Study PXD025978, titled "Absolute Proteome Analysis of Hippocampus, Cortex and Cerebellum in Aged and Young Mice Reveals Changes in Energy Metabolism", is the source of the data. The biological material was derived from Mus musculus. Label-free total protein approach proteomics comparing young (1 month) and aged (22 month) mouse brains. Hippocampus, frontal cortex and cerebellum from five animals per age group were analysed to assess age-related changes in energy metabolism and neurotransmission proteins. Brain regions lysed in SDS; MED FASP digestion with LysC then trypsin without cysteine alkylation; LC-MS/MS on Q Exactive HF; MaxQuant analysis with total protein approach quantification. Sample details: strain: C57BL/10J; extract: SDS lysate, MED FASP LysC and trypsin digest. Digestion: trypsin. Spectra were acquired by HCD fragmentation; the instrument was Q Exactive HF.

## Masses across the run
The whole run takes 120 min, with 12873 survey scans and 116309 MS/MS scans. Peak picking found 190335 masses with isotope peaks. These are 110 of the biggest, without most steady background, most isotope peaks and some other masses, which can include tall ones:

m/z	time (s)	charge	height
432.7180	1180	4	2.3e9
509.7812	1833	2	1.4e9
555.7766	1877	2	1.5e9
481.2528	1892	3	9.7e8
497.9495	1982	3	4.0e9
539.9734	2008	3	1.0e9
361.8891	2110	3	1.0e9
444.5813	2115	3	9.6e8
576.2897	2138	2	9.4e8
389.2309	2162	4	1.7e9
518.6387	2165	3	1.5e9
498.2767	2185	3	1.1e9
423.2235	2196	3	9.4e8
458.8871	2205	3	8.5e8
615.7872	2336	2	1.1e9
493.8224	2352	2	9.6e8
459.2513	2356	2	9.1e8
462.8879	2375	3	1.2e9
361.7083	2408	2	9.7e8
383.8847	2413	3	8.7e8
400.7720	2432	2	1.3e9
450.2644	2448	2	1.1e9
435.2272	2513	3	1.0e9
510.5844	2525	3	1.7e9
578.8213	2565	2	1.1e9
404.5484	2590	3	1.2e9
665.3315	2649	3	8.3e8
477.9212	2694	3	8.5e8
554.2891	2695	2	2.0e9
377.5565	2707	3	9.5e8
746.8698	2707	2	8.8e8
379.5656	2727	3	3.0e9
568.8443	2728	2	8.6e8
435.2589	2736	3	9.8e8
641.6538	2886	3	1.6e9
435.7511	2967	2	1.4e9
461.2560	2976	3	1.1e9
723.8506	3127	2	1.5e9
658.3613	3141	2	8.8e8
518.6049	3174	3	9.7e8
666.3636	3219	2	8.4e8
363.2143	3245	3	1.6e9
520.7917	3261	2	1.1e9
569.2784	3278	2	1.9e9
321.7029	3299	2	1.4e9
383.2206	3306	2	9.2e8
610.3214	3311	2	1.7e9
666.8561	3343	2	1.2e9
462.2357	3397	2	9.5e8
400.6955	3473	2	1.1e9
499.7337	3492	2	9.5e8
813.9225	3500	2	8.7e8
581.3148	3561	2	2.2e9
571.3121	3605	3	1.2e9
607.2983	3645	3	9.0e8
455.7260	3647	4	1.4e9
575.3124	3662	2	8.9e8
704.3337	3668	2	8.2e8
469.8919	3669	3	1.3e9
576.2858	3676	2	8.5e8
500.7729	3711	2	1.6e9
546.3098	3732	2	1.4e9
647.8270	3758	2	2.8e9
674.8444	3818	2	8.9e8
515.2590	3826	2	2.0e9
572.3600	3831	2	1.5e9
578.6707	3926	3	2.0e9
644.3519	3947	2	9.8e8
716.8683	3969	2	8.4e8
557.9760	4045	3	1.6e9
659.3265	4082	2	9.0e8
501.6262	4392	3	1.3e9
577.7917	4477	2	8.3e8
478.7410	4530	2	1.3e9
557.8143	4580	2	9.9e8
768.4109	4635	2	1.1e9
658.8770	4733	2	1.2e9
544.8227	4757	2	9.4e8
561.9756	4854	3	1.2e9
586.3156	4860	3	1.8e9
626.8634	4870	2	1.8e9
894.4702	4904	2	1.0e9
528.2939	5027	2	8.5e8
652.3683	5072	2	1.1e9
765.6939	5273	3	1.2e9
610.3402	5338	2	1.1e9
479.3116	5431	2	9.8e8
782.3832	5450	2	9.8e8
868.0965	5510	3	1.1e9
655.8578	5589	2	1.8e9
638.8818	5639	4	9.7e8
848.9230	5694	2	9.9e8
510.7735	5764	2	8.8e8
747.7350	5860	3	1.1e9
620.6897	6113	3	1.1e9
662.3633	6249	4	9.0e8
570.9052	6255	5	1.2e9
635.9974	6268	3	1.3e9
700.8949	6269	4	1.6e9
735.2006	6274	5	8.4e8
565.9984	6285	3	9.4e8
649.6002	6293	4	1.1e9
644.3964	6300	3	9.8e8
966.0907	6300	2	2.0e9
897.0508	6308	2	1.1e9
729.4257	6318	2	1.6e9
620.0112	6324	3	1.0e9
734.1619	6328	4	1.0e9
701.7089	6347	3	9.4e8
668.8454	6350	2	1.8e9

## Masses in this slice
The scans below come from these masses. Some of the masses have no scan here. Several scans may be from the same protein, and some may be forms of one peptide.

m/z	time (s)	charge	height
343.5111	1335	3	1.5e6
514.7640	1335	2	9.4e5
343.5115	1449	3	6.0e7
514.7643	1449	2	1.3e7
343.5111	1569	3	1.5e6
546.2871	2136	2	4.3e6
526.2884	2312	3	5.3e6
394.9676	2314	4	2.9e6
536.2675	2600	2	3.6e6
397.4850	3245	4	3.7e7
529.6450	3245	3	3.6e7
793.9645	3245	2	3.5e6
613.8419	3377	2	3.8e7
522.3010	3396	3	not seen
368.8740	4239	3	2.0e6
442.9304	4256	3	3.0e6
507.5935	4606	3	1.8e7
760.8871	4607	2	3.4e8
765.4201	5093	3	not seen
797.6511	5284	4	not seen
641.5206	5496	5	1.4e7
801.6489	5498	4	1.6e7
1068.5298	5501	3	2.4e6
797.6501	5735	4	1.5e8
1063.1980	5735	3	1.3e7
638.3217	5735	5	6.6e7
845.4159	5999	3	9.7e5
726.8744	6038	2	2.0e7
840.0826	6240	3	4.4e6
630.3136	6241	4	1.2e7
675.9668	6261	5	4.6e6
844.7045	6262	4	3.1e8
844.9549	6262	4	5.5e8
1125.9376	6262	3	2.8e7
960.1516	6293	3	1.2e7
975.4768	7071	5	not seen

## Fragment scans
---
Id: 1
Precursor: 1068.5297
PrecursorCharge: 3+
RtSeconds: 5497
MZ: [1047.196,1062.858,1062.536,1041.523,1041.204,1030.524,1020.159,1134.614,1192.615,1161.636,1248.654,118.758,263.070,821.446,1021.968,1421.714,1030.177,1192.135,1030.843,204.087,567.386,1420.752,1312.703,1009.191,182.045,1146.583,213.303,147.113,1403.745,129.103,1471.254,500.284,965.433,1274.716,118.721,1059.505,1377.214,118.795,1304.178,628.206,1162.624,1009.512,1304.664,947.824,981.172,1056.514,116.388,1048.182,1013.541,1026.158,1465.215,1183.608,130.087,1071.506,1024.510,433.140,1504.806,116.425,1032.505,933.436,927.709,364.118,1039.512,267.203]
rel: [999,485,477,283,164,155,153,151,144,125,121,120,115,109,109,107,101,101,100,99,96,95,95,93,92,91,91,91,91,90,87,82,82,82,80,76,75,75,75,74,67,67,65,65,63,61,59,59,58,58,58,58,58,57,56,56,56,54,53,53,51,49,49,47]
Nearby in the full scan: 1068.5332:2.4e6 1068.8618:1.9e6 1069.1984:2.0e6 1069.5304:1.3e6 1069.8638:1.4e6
Top candidate: DM(+15.99)TSEQLDEILRDHTEIVFARTSPQQK - 99%
Explained peaks:
147.113 y1
500.284 y4
1161.636 y10
1274.716 y11
1403.745 y12
1504.806 y13
821.446 y14(2+)
1013.541 y17(2+)
1134.614 y19(2+)
1192.135 y20(2+)
1248.654 y21(2+)
1312.703 y22(2+)
1377.214 y23(2+)
1420.752 y24(2+)
1471.254 y25(2+)
981.172 y25(3+)
263.070 b2
364.118 b3
965.433 b16(2+)
1021.968 b17(2+)
1071.506 b18(2+)
1465.215 b25(2+)
129.103 y1-H2O
130.087 y1-NH3
1183.608 y20-NH3(2+)
1304.178 y22-NH3(2+)
433.140 b4-H2O
1047.196 precursor-CH4SO(3+)
1062.536 precursor-H2O(3+)
1062.858 precursor-NH3(3+)

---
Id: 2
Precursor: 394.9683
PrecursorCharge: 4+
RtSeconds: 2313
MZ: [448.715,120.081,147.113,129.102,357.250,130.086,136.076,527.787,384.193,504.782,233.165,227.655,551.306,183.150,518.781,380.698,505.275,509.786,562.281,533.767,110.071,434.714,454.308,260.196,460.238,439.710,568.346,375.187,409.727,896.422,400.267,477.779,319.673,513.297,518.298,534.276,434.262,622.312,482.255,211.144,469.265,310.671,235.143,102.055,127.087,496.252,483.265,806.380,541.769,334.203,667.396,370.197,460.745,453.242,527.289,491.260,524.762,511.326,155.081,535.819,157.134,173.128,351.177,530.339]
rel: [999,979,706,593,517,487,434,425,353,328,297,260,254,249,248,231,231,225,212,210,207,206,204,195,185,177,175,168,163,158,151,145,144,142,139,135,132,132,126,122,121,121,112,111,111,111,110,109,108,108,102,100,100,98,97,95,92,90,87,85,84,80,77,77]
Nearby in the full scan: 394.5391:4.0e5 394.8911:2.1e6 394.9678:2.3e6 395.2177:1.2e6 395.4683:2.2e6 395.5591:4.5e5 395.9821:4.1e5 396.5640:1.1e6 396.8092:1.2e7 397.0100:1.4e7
Top candidate: GSRLHSEELGGPPLK - 99%
Explained peaks:
147.113 y1
260.196 y2
357.250 y3
454.308 y4
227.655 y4(2+)
511.326 y5
568.346 y6
551.306 b5
319.673 b6(2+)
384.193 b7(2+)
896.422 b8
448.715 b8(2+)
533.767 b10(2+)
562.281 b11(2+)
375.187 b11(3+)
129.102 y1-H2O
130.086 y1-NH3
534.276 b5-NH3
310.671 b6-H2O(2+)
439.710 b8-H2O(2+)
496.252 b9-H2O(2+)
524.762 b10-H2O(2+)
127.087 int GP-CO
155.081 int GP
183.150 int PL-CO
211.144 int PL
102.055 immonium E
110.071 immonium H

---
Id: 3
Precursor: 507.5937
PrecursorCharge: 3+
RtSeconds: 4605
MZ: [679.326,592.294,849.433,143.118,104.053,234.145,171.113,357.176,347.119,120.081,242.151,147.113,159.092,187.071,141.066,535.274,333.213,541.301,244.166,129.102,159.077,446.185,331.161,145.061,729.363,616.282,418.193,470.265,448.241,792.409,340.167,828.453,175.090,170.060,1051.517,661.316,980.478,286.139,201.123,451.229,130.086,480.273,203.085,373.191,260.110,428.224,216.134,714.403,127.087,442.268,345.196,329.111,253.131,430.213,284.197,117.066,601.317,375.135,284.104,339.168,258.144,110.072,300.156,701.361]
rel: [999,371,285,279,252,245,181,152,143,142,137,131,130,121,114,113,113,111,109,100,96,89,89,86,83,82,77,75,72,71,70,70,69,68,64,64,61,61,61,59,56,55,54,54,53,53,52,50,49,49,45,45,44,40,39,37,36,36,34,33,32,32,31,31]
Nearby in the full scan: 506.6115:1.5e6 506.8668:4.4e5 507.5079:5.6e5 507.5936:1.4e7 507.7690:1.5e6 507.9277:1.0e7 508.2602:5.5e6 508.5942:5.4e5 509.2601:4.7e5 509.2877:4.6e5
Top candidate: ADIGIAMGISGSDVSK - 99%
Explained peaks:
147.113 y1
234.145 y2
333.213 y3
448.241 y4
535.274 y5
592.294 y6
679.326 y7
340.167 y7(2+)
792.409 y8
849.433 y9
980.478 y10
1051.517 y11
187.071 b2
300.156 b3
357.176 b4
470.265 b5
541.301 b6
729.363 b8
129.102 y1-H2O
130.086 y1-NH3
216.134 y2-H2O
661.316 y7-H2O
331.161 y7-H2O(2+)
339.168 b4-H2O
159.077 a2
442.268 a5
701.361 a8
117.066 int SG-CO
143.118 int IG-CO
145.061 int SG
171.113 int IG
175.090 int AM-CO
201.123 int IS
203.085 int AM
242.151 int GIA
258.144 int GIS
284.197 int IGI
286.139 int DIG
347.119 int SGSD
373.191 int GIAM
104.053 immonium M

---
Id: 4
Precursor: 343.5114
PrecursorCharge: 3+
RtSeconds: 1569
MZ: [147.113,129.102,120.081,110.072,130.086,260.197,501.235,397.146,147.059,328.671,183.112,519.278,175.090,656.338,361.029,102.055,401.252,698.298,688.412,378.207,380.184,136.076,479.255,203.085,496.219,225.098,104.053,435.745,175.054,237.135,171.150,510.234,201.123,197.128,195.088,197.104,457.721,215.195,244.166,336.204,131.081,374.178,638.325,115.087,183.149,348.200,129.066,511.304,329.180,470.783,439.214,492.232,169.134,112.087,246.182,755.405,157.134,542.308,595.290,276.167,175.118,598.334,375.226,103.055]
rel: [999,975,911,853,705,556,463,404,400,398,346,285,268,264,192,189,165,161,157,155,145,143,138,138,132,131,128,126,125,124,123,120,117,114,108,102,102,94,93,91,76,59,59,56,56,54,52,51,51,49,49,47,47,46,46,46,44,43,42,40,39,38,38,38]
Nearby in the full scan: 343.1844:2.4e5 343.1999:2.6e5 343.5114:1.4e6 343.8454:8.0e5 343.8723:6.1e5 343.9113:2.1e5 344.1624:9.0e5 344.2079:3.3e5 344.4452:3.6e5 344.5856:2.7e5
Top candidate: ACVVHGSDLK - 99%
Explained peaks:
147.113 y1
260.197 y2
375.226 y3
519.278 y5
656.338 y6
328.671 y6(2+)
755.405 y7
378.207 y7(2+)
175.054 b2
129.102 y1-H2O
130.086 y1-NH3
638.325 y6-H2O
147.059 a2
336.204 int VVH
397.146 int HGSD
439.214 int CVVH
110.072 immonium H

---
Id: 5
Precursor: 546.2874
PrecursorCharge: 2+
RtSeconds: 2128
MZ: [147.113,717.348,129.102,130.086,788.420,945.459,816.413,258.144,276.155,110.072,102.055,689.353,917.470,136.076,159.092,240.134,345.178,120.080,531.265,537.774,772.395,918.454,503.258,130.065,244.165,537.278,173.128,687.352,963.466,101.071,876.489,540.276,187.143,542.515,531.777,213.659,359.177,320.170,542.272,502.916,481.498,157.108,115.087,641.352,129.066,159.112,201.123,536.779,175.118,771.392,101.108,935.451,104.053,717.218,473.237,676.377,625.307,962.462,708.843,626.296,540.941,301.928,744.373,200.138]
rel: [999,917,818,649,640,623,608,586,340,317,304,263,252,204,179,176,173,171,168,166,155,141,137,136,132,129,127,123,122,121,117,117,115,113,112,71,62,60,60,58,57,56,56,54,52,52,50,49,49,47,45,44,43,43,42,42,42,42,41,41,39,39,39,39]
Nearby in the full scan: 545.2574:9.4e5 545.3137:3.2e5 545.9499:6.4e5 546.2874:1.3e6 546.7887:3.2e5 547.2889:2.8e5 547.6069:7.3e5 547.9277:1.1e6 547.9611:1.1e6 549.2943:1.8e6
Top candidate: RYPGGWVEK - 99%
Explained peaks:
147.113 y1
276.155 y2
772.395 y7
935.451 y8
320.170 b2
531.265 b5
717.348 b6
359.177 b6(2+)
816.413 b7
945.459 b8
473.237 b8(2+)
129.102 y1-H2O
130.086 y1-NH3
258.144 y2-H2O
689.353 a6
788.420 a7
537.278 precursor-H2O(2+)
537.774 precursor-NH3(2+)
626.296 int PGGWVE
101.108 immonium K
102.055 immonium E
136.076 immonium Y
159.092 immonium W

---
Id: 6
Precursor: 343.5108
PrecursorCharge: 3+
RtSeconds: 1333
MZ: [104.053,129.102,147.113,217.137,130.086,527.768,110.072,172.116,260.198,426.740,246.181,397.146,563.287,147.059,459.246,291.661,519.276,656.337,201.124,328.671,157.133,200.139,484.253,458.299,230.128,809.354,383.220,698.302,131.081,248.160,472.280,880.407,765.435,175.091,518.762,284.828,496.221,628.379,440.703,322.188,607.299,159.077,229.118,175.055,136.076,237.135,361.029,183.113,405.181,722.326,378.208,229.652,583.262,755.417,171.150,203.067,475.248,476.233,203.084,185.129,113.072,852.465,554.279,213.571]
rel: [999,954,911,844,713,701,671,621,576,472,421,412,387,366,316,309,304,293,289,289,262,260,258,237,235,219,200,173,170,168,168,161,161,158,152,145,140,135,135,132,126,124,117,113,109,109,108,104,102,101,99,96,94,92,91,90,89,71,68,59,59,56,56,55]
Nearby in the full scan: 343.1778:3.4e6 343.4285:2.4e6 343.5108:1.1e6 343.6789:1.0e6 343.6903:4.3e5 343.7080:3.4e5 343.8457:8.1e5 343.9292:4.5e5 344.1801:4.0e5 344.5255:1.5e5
The same precursor as scan 4, but 4 min earlier. Shared peaks include scan 4's b2, y1, y2, y5, y6, y6(2+), y7 and y7(2+).
Top candidate: ACVVHGSDLK - 99%
Explained peaks:
147.113 y1
260.198 y2
519.276 y5
656.337 y6
328.671 y6(2+)
755.417 y7
378.208 y7(2+)
175.055 b2
129.102 y1-H2O
130.086 y1-NH3
147.059 a2
397.146 int HGSD
110.072 immonium H

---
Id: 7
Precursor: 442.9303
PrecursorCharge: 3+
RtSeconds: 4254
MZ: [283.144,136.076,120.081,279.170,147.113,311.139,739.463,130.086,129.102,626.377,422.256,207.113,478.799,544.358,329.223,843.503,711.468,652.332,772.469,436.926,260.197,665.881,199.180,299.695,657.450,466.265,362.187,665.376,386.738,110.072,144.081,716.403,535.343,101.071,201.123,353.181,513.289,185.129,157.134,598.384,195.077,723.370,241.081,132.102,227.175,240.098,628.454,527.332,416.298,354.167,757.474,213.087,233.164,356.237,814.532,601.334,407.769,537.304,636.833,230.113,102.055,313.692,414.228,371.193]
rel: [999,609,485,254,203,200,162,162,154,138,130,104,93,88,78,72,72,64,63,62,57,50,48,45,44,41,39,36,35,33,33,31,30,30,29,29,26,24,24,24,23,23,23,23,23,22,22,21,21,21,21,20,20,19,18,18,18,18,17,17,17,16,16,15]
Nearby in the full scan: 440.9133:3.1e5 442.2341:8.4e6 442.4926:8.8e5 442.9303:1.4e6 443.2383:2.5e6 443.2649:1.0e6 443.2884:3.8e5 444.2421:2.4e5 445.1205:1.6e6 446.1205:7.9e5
Top candidate: QELLADIQRLK - 99%
Explained peaks:
147.113 y1
260.197 y2
416.298 y3
544.358 y4
329.223 y5(2+)
772.469 y6
386.738 y6(2+)
843.503 y7
422.256 y7(2+)
478.799 y8(2+)
535.343 y9(2+)
371.193 b3
129.102 y1-H2O
130.086 y1-NH3
527.332 y4-NH3
240.098 b2-H2O
241.081 b2-NH3
353.181 b3-H2O
354.167 b3-NH3
466.265 b4-H2O
537.304 b5-H2O
652.332 b6-H2O
101.071 a1
230.113 a2
436.926 precursor-H2O(3+)
102.055 immonium E

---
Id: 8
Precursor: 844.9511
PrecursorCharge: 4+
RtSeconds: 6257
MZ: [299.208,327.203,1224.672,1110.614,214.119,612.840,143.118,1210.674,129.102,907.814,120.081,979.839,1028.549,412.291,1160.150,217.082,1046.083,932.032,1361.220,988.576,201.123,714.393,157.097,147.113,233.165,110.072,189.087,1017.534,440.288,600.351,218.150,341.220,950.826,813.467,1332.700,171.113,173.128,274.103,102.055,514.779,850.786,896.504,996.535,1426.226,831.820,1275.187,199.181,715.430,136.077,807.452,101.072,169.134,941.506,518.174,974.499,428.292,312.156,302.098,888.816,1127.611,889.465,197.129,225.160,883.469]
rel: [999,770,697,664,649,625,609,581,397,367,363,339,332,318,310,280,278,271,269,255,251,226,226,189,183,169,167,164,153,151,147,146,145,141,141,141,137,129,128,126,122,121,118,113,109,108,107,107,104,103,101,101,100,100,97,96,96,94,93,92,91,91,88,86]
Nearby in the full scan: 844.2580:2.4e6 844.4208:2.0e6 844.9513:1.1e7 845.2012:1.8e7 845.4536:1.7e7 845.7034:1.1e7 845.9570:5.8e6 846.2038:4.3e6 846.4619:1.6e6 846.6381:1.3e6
Top candidate: GVGIISEGN(+0.98)ETVEDIAARLNIPVSQVNPREAK - 95%
Explained peaks:
147.113 y1
218.150 y2
600.351 y5
714.393 y6
813.467 y7
941.506 y8
1028.549 y9
514.779 y9(2+)
1127.611 y10
1224.672 y11
612.840 y11(2+)
896.504 y16(2+)
932.032 y17(2+)
988.576 y18(2+)
1046.083 y19(2+)
1110.614 y20(2+)
1160.150 y21(2+)
1210.674 y22(2+)
807.452 y22(3+)
1275.187 y23(2+)
1332.700 y24(2+)
888.816 y24(3+)
1361.220 y25(2+)
907.814 y25(3+)
950.826 y26(3+)
979.839 y27(3+)
1017.534 y28(3+)
157.097 b2
214.119 b3
327.203 b4
440.288 b5
201.123 y2-NH3
129.102 a2
299.208 a4
412.291 a5
143.118 int GI-CO
169.134 int PV-CO
171.113 int GI
189.087 int SE-CO
197.129 int PV
217.082 int SE
274.103 int SEG
302.098 int EGN(+0.98)
341.220 int LNI
101.072 immonium Q
102.055 immonium E

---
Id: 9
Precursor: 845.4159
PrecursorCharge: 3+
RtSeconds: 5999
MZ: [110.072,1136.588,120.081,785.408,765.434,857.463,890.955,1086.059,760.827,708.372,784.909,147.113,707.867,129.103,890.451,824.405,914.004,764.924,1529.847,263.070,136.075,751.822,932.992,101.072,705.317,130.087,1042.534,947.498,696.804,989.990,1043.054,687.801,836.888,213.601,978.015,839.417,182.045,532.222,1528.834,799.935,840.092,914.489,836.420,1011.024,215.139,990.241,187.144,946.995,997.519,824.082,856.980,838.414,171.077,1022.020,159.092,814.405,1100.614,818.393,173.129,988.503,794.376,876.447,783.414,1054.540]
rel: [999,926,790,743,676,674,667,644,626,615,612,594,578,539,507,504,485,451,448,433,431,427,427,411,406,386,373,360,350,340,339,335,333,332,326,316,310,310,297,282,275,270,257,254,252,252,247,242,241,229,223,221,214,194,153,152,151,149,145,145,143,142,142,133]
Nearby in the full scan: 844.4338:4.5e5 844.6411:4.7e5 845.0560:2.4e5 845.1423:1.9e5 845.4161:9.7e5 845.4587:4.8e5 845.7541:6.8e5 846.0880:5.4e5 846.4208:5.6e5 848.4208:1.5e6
Against scan 1, the neutral mass is about 669.34 Da lighter. Shared peaks include that scan's b2. Moved by the same mass, divided by the ion's charge: that scan's y19(2+) to 799.935 (y13(2+) here), y20(2+) to 857.463 (y14(2+) here), y21(2+) to 914.004 (y15(2+) here), y22(2+) to 978.015 (y16(2+) here), y23(2+) to 1042.534 (y17(2+) here).
Top candidate: DM(+15.99)TSEQLDEILRDHTEIVFAR - 90%
Explained peaks:
799.935 y13(2+)
857.463 y14(2+)
914.004 y15(2+)
978.015 y16(2+)
1042.534 y17(2+)
1086.059 y18(2+)
1136.588 y19(2+)
263.070 b2
824.082 precursor-CH4SO(3+)
839.417 precursor-H2O(3+)
101.072 immonium Q
110.072 immonium H
120.081 immonium F

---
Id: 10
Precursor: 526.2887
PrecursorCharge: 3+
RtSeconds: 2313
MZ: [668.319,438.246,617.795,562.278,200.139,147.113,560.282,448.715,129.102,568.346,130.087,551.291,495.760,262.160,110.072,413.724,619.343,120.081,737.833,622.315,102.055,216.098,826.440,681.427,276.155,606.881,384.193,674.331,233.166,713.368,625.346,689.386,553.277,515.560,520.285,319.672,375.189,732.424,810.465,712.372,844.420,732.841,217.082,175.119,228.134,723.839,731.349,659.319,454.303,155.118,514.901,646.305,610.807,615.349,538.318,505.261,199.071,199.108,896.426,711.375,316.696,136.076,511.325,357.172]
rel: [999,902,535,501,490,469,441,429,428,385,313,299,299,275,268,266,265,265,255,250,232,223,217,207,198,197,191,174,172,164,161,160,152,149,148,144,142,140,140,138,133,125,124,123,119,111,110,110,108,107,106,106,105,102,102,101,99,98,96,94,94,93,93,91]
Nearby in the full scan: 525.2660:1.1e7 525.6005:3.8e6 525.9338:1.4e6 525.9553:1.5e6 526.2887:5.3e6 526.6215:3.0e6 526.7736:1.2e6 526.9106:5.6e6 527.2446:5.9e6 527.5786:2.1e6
The same neutral mass as scan 2, at another charge and at about the same time. Shared peaks include scan 2's b7(2+), b8, b8(2+), b11(2+), y1, y4, y5 and y6.
Top candidate: GSRLHSEELGGPPLK - 99%
Explained peaks:
147.113 y1
454.303 y4
511.325 y5
568.346 y6
681.427 y7
810.465 y8
276.155 b5(2+)
319.672 b6(2+)
384.193 b7(2+)
896.426 b8
448.715 b8(2+)
505.261 b9(2+)
562.278 b11(2+)
610.807 b12(2+)
129.102 y1-H2O
130.087 y1-NH3
375.189 b7-H2O(2+)
553.277 b11-H2O(2+)
520.285 precursor-H2O(3+)
228.134 int LGG
102.055 immonium E
110.072 immonium H

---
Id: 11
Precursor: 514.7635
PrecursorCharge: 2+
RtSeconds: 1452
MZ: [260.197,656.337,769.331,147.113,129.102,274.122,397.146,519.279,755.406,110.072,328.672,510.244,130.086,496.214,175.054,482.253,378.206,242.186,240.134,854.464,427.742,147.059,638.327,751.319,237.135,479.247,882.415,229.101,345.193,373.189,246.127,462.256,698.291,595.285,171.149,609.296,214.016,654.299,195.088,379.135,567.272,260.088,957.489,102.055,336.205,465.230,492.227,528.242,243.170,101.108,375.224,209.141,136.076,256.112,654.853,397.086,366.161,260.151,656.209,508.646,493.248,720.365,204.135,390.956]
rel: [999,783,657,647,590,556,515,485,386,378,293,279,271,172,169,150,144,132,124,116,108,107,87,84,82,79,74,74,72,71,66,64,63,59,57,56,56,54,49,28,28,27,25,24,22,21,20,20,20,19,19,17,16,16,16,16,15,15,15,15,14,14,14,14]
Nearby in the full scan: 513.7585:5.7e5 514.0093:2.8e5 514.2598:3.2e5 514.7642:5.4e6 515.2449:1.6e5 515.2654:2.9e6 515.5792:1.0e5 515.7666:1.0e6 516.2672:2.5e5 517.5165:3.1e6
Same neutral mass as scan 4, at another charge, but 2 min earlier. Shared peaks include scan 4's y1, y2, y3, y5, y6, y6(2+), y7 and y7(2+).
Top candidate: ACVVHGSDLK - 99%
Explained peaks:
147.113 y1
260.197 y2
375.224 y3
462.256 y4
519.279 y5
656.337 y6
328.672 y6(2+)
755.406 y7
378.206 y7(2+)
427.742 y8(2+)
957.489 y9
479.247 y9(2+)
175.054 b2
274.122 b3
373.189 b4
567.272 b6
654.299 b7
769.331 b8
882.415 b9
129.102 y1-H2O
130.086 y1-NH3
242.186 y2-H2O
243.170 y2-NH3
638.327 y6-H2O
256.112 b3-H2O
751.319 b8-H2O
147.059 a2
246.127 a3
345.193 a4
195.088 int HG
209.141 int VH-CO
237.135 int VH
260.088 int GSD
336.205 int VVH
397.146 int HGSD
101.108 immonium K
110.072 immonium H

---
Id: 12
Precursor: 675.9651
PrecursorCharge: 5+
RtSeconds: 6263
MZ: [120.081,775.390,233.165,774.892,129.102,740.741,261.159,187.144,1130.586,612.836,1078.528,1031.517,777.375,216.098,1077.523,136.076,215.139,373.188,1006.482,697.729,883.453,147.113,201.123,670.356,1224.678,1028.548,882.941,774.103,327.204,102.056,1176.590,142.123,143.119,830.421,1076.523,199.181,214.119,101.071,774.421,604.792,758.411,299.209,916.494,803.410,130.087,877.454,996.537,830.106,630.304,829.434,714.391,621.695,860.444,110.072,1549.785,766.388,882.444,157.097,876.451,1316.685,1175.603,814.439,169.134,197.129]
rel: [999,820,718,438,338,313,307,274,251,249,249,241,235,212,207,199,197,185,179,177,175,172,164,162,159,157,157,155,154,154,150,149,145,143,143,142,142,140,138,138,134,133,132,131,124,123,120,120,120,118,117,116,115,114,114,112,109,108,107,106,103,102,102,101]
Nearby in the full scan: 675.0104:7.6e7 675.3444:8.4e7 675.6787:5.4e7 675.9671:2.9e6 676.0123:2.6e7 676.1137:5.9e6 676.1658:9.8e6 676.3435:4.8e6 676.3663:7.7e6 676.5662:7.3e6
Compared with scan 8, this peptide measures about 0.99 Da lighter. Shared peaks include that scan's b2, b3, b4, y1, y6, y9, y11 and y11(2+).
Top candidate: GVGIISEGNETVEDIAARLNIPVSQVNPREAK - 90%
Explained peaks:
147.113 y1
714.391 y6
1028.548 y9
1224.678 y11
612.836 y11(2+)
621.695 y17(3+)
697.729 y19(3+)
740.741 y20(3+)
157.097 b2
214.119 b3
327.204 b4
130.087 y1-NH3
201.123 y2-NH3
129.102 a2
299.209 a4
101.071 immonium Q
102.056 immonium E

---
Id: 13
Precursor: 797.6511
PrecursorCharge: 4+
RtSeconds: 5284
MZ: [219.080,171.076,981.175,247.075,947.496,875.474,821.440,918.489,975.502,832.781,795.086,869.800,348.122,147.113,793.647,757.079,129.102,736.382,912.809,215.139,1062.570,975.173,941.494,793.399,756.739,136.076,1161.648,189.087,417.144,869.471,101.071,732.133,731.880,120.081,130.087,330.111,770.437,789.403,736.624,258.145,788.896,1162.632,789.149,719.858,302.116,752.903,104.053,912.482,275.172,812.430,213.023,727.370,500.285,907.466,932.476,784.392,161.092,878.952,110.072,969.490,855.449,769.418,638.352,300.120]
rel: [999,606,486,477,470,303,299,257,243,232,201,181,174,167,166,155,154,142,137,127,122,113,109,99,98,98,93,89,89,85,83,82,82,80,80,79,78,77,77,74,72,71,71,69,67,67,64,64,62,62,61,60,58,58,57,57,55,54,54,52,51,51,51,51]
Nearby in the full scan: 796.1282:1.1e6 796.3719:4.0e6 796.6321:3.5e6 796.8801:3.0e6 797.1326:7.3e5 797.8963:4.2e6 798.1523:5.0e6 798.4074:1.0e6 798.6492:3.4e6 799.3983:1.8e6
Against scan 1, the neutral mass is about 15.99 Da lighter. The peaks in common include scan 1's y1, y4, y10, y14(2+) and y25(3+). Shifted by that mass: scan 1's b2 to 247.075, b3 to 348.122.
Top candidate: DMTSEQLDEILRDHTEIVFARTSPQQK - 99%
Explained peaks:
147.113 y1
275.172 y2
500.285 y4
1062.570 y9
1161.648 y10
752.903 y13(2+)
821.440 y14(2+)
878.952 y15(2+)
756.739 y19(3+)
795.086 y20(3+)
832.781 y21(3+)
875.474 y22(3+)
918.489 y23(3+)
947.496 y24(3+)
981.175 y25(3+)
247.075 b2
348.122 b3
129.102 y1-H2O
130.087 y1-NH3
258.145 y2-NH3
812.430 y14-H2O(2+)
330.111 b3-H2O
417.144 b4-H2O
219.080 a2
793.399 precursor-NH3(4+)
161.092 int TS-CO
171.076 int TS-H2O
189.087 int TS
101.071 immonium Q
104.053 immonium M
110.072 immonium H
120.081 immonium F
757.079 y19(3+) 13C
793.647 precursor-NH3(4+) 13C

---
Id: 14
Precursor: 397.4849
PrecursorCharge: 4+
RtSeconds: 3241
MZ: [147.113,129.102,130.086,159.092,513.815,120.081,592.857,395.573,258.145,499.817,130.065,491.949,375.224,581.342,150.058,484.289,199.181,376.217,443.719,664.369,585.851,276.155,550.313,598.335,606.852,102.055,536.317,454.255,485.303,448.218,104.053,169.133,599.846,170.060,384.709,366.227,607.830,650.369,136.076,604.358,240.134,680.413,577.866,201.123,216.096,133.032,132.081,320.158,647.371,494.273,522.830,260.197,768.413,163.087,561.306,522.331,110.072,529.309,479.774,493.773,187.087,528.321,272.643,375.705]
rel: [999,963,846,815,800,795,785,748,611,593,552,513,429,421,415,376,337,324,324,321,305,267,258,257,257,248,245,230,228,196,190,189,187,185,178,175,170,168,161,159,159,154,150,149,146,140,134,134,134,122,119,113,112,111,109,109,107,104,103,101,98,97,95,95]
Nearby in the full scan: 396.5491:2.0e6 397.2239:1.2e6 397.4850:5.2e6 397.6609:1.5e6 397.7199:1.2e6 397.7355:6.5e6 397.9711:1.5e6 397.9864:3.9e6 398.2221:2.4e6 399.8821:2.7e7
Compared with scan 5, the neutral mass is about 495.35 Da heavier. The peaks in common include that scan's y1 and y2. Shifted by that mass, divided by the ion's charge: that scan's b6(2+) to 606.852 (b10(2+) here).
Top candidate: LILRRYPGGWVEK - 99%
Explained peaks:
147.113 y1
276.155 y2
375.224 y3
561.306 y4
454.255 y11(3+)
491.949 y12(3+)
485.303 b8(2+)
513.815 b9(2+)
606.852 b10(2+)
129.102 y1-H2O
130.086 y1-NH3
258.145 y2-H2O
272.643 y4-NH3(2+)
598.335 b10-NH3(2+)
199.181 a2
102.055 immonium E
136.076 immonium Y
159.092 immonium W

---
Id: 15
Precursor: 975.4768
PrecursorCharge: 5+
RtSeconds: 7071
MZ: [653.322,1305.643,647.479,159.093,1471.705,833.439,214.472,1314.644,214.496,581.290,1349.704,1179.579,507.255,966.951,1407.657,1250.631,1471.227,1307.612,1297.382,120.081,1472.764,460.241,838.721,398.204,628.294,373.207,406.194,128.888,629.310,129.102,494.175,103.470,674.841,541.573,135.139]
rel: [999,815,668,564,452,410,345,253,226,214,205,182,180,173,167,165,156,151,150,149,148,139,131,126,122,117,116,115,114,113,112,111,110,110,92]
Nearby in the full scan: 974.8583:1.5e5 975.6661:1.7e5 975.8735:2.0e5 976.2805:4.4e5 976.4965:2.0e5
Top candidate: not identified

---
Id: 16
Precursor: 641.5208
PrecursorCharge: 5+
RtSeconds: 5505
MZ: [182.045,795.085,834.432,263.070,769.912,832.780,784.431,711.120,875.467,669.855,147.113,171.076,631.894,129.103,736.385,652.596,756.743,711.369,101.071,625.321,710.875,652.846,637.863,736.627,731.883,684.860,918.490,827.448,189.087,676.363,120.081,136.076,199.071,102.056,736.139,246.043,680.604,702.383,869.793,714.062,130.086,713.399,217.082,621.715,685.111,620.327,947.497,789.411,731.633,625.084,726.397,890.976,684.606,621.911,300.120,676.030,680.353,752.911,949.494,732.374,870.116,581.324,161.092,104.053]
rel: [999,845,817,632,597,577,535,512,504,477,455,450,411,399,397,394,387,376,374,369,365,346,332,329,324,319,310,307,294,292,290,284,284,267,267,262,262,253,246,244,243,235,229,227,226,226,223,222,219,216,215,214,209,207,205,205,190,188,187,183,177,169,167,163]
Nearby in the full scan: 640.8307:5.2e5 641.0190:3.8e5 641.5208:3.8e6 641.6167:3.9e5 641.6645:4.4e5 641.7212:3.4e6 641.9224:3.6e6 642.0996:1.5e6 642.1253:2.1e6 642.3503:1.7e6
Against scan 13, the neutral mass is about 15.99 Da heavier. Recurring here: that scan's y1, y13(2+), y19(3+), y20(3+), y21(3+), y22(3+) and y24(3+). Moved by the same mass: scan 13's b2 to 263.070.
Top candidate: DM(+15.99)TSEQLDEILRDHTEIVFARTSPQQK - 99%
Explained peaks:
147.113 y1
581.324 y10(2+)
637.863 y11(2+)
702.383 y12(2+)
752.911 y13(2+)
676.030 y17(3+)
756.743 y19(3+)
795.085 y20(3+)
832.780 y21(3+)
875.467 y22(3+)
947.497 y24(3+)
263.070 b2
129.103 y1-H2O
130.086 y1-NH3
199.071 b2-CH4SO
300.120 b3-CH4SO
101.071 immonium Q
102.056 immonium E
104.053 immonium M
120.081 immonium F
676.363 y17(3+) 13C

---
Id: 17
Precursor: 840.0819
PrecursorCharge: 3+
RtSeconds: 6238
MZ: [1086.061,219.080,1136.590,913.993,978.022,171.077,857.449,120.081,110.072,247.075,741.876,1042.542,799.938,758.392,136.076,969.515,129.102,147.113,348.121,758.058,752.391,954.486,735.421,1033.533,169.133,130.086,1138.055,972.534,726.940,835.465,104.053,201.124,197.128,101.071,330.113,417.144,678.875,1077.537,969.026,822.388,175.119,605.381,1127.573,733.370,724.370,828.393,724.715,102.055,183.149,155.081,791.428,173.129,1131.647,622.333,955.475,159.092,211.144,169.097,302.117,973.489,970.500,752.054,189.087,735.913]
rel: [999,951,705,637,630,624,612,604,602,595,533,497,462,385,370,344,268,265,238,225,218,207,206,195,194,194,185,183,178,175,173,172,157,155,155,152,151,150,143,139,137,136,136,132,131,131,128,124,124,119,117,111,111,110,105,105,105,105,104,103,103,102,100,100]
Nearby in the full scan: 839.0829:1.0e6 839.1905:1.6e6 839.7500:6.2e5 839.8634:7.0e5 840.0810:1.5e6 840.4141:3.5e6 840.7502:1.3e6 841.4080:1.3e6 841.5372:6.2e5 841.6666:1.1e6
Compared with scan 9, the neutral mass is about 16.00 Da lighter. Shared peaks include scan 9's y13(2+), y14(2+), y15(2+), y16(2+), y17(2+), y18(2+) and y19(2+). Moved by the same mass: that scan's b2 to 247.075.
Top candidate: DMTSEQLDEILRDHTEIVFAR - 99%
Explained peaks:
175.119 y1
605.381 y5
835.465 y7
972.534 y8
622.333 y10(2+)
678.875 y11(2+)
735.421 y12(2+)
799.938 y13(2+)
857.449 y14(2+)
913.993 y15(2+)
978.022 y16(2+)
1042.542 y17(2+)
1086.061 y18(2+)
1136.590 y19(2+)
758.058 y19(3+)
247.075 b2
348.121 b3
791.428 y13-NH3(2+)
969.026 y16-H2O(2+)
969.515 y16-NH3(2+)
1033.533 y17-H2O(2+)
1077.537 y18-NH3(2+)
1127.573 y19-H2O(2+)
330.113 b3-H2O
417.144 b4-H2O
219.080 a2
171.077 int TS-H2O
189.087 int TS
101.071 immonium Q
102.055 immonium E
104.053 immonium M
110.072 immonium H
120.081 immonium F
758.392 y19(3+) 13C

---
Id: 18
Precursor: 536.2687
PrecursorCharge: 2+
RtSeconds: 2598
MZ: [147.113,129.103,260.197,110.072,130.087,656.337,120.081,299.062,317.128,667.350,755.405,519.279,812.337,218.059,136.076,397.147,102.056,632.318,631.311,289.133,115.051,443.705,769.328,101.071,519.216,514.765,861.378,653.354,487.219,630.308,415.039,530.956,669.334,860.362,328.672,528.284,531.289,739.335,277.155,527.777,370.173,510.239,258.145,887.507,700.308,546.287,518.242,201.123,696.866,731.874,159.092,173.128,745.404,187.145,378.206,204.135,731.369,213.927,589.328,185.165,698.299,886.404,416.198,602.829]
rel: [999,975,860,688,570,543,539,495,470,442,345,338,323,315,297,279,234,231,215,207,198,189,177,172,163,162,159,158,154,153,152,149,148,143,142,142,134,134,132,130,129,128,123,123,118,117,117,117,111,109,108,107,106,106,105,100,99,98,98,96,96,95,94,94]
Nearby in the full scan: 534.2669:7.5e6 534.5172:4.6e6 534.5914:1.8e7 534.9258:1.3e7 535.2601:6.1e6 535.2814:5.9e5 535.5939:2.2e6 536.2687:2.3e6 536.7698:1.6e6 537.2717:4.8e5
Relative to scan 11, this peptide measures about 43.01 Da heavier. Recurring here: that scan's y1, y2, y5, y6, y6(2+), y7 and y7(2+). Moved by the same mass: that scan's b2 to 218.059, b3 to 317.128, b4 to 416.198, b8 to 812.337.
Top candidate: (+43.01)-ACVVHGSDLK - 90%
Explained peaks:
147.113 y1
260.197 y2
519.279 y5
656.337 y6
328.672 y6(2+)
755.405 y7
378.206 y7(2+)
115.051 b1
218.059 b2
317.128 b3
416.198 b4
812.337 b8
129.103 y1-H2O
130.087 y1-NH3
289.133 a3
397.147 int HGSD
110.072 immonium H

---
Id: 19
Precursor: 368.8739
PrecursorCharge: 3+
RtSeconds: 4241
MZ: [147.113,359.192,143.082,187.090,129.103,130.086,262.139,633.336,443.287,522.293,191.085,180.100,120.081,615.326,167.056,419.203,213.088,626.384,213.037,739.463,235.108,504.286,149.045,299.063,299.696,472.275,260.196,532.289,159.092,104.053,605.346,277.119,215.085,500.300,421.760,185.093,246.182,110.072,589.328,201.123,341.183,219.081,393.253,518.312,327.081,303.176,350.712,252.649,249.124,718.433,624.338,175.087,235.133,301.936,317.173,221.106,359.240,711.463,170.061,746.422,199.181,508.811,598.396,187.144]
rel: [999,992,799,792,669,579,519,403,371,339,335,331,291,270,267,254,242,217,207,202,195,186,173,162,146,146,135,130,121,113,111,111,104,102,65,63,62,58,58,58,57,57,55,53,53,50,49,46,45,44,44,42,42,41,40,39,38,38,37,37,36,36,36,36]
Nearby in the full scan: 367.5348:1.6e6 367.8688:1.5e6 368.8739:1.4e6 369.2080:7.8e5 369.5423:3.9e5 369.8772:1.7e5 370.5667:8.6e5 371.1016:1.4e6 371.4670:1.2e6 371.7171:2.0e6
Top candidate: DFRITLPDK - 99%
Explained peaks:
147.113 y1
262.139 y2
359.192 y3
180.100 y3(2+)
472.275 y4
421.760 y7(2+)
419.203 b3
532.289 b4
633.336 b5
317.173 b5(2+)
746.422 b6
129.103 y1-H2O
130.086 y1-NH3
341.183 y3-H2O
615.326 b5-H2O
235.108 a2
185.093 int PD-CO
213.088 int PD
518.312 int FRIT
120.081 immonium F

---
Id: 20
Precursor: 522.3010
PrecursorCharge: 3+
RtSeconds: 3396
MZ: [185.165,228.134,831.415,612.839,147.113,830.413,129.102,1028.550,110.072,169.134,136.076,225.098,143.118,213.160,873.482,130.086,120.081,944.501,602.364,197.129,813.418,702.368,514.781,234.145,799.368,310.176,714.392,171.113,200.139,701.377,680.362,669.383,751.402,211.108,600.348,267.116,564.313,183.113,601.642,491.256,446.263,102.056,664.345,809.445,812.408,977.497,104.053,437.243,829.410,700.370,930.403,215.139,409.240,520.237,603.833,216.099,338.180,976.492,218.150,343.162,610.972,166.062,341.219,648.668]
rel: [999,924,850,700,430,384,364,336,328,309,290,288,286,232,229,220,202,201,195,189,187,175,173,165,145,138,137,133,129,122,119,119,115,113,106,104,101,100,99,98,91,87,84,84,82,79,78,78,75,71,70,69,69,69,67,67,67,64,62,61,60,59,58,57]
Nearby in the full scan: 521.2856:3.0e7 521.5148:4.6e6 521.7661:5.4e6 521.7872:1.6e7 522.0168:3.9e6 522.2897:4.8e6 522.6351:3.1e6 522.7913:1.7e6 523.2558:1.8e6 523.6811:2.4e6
Relative to scan 12, this peptide measures about 1810.91 Da lighter. The peaks in common include that scan's y1, y6, y9 and y11(2+).
Top candidate: LNIPVSQVNPREAK - 99%
Explained peaks:
147.113 y1
218.150 y2
600.348 y5
714.392 y6
1028.550 y9
514.781 y9(2+)
564.313 y10(2+)
612.839 y11(2+)
669.383 y12(2+)
228.134 b2
341.219 b3
129.102 y1-H2O
130.086 y1-NH3
603.833 y11-H2O(2+)
211.108 b2-NH3
701.377 b13-NH3(2+)
200.139 a2
102.056 immonium E

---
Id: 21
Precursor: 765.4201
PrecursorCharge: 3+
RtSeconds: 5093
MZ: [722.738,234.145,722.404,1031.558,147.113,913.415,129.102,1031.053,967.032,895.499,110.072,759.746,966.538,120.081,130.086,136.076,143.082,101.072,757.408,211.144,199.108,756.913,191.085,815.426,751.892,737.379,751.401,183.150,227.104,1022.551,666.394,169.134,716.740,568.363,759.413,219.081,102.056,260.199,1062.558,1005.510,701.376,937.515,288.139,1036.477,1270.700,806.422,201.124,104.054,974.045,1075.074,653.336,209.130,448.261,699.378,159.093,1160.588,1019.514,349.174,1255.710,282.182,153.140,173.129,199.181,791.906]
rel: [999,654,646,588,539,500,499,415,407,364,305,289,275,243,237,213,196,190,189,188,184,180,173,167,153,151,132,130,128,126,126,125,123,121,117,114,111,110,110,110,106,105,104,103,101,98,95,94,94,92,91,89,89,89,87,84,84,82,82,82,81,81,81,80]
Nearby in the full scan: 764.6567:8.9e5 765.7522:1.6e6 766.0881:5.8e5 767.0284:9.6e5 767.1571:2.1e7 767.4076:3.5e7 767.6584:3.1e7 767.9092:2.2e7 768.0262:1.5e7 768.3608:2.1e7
Top candidate: EPRGIIPLENLSIREVEDSK - 90%
Explained peaks:
147.113 y1
234.145 y2
349.174 y3
722.404 y19(3+)
227.104 b2
666.394 b6
1031.053 b18(2+)
129.102 y1-H2O
130.086 y1-NH3
806.422 y14-NH3(2+)
102.056 a1
199.108 a2
759.413 precursor-H2O(3+)
759.746 precursor-NH3(3+)
722.738 y19(3+) 13C
1031.558 b18(2+) 13C

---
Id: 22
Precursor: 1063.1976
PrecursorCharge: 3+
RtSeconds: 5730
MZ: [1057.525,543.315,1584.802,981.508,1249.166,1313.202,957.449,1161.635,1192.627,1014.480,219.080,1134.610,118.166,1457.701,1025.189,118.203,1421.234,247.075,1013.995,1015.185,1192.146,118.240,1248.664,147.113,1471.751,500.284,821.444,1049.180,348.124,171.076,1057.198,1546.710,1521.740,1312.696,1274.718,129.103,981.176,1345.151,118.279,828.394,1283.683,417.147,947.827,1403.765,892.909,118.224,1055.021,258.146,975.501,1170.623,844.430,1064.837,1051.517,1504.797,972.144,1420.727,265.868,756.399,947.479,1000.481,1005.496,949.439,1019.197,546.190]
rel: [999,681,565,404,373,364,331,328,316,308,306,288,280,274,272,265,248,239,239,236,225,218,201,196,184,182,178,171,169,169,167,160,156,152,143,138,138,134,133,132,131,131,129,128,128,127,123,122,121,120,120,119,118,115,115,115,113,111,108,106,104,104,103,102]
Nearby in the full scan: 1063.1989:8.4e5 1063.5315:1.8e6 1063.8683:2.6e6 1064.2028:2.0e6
The same neutral mass as scan 13, in a different charge state, but 7 min later. The peaks in common include that scan's b2, b3, y1, y4, y10, y14(2+) and y25(3+).
Top candidate: DMTSEQLDEILRDHTEIVFARTSPQQK - 90%
Explained peaks:
147.113 y1
500.284 y4
1161.635 y10
1274.718 y11
1403.765 y12
1504.797 y13
821.444 y14(2+)
1134.610 y19(2+)
1248.664 y21(2+)
1312.696 y22(2+)
1420.727 y24(2+)
981.176 y25(3+)
247.075 b2
348.124 b3
1546.710 b13
892.909 b15(2+)
129.103 y1-H2O
258.146 y2-NH3
417.147 b4-H2O
546.190 b5-H2O
219.080 a2
1057.198 precursor-H2O(3+)
1057.525 precursor-NH3(3+)
981.508 y25(3+) 13C
1249.166 y21(2+) 13C
1313.202 y22(2+) 13C
1421.234 y24(2+) 13C

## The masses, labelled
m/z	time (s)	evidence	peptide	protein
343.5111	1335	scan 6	ACVVHGSDLK	Atp1a2 (or a close relative)
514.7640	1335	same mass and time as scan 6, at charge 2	ACVVHGSDLK	Atp1a2 (or a close relative)
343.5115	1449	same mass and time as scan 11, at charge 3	ACVVHGSDLK	Atp1a2 (or a close relative)
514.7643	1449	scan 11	ACVVHGSDLK	Atp1a2 (or a close relative)
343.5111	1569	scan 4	ACVVHGSDLK	Atp1a2 (or a close relative)
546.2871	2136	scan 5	RYPGGWVEK	Atp1a2
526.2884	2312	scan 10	GSRLHSEELGGPPLK	Nab2
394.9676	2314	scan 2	GSRLHSEELGGPPLK	Nab2
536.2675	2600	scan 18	(+43.01)-ACVVHGSDLK	Atp1a2 (or a close relative)
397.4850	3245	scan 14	LILRRYPGGWVEK	Atp1a2
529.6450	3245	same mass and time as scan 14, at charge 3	LILRRYPGGWVEK	Atp1a2
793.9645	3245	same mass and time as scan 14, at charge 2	LILRRYPGGWVEK	Atp1a2
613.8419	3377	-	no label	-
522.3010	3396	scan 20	LNIPVSQVNPREAK	Atp1a2
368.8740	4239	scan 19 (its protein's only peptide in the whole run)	DFRITLPDK	Tmem51 (rests on one peptide)
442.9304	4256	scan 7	QELLADIQRLK	Cyth1
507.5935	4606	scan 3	ADIGIAMGISGSDVSK	Atp1a2
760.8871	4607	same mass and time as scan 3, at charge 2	ADIGIAMGISGSDVSK	Atp1a2
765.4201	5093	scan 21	EPRGIIPLENLSIREVEDSK	Cyth1
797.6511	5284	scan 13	DMTSEQLDEILRDHTEIVFARTSPQQK	Atp1a2
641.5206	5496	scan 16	DM(+15.99)TSEQLDEILRDHTEIVFARTSPQQK	Atp1a2
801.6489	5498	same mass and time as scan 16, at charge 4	DM(+15.99)TSEQLDEILRDHTEIVFARTSPQQK	Atp1a2
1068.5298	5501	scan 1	DM(+15.99)TSEQLDEILRDHTEIVFARTSPQQK	Atp1a2
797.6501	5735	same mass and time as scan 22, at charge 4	DMTSEQLDEILRDHTEIVFARTSPQQK	Atp1a2
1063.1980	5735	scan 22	DMTSEQLDEILRDHTEIVFARTSPQQK	Atp1a2
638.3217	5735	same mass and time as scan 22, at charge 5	DMTSEQLDEILRDHTEIVFARTSPQQK	Atp1a2
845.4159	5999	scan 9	DM(+15.99)TSEQLDEILRDHTEIVFAR	Atp1a2
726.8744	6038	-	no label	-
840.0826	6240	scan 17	DMTSEQLDEILRDHTEIVFAR	Atp1a2
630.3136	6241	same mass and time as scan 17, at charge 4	DMTSEQLDEILRDHTEIVFAR	Atp1a2
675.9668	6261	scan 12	GVGIISEGNETVEDIAARLNIPVSQVNPREAK	Atp1a2
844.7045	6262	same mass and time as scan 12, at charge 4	GVGIISEGNETVEDIAARLNIPVSQVNPREAK	Atp1a2
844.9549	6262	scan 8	GVGIISEGN(+0.98)ETVEDIAARLNIPVSQVNPREAK	Atp1a2
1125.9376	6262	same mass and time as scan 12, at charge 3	GVGIISEGNETVEDIAARLNIPVSQVNPREAK	Atp1a2
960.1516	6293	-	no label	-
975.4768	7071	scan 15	no label	-

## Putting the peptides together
- Scans 1, 3, 4, 5, 6, 8, 9, 11, 12, 13, 14, 16, 17, 18, 20 and 22: 8 peptides of Sodium/potassium-transporting ATPase subunit alpha-2 (Atp1a2, Q6PIE5). These scans cover residues 627-695, 725-740 and 1004-1016 of its 1020 residues. 1 of the peptides could also come from a close relative.
- Scans 7 and 21: 2 peptides of Cytohesin-1 (Cyth1, Q9QX11). These scans cover residues 28-38 and 300-319 of its 398 residues.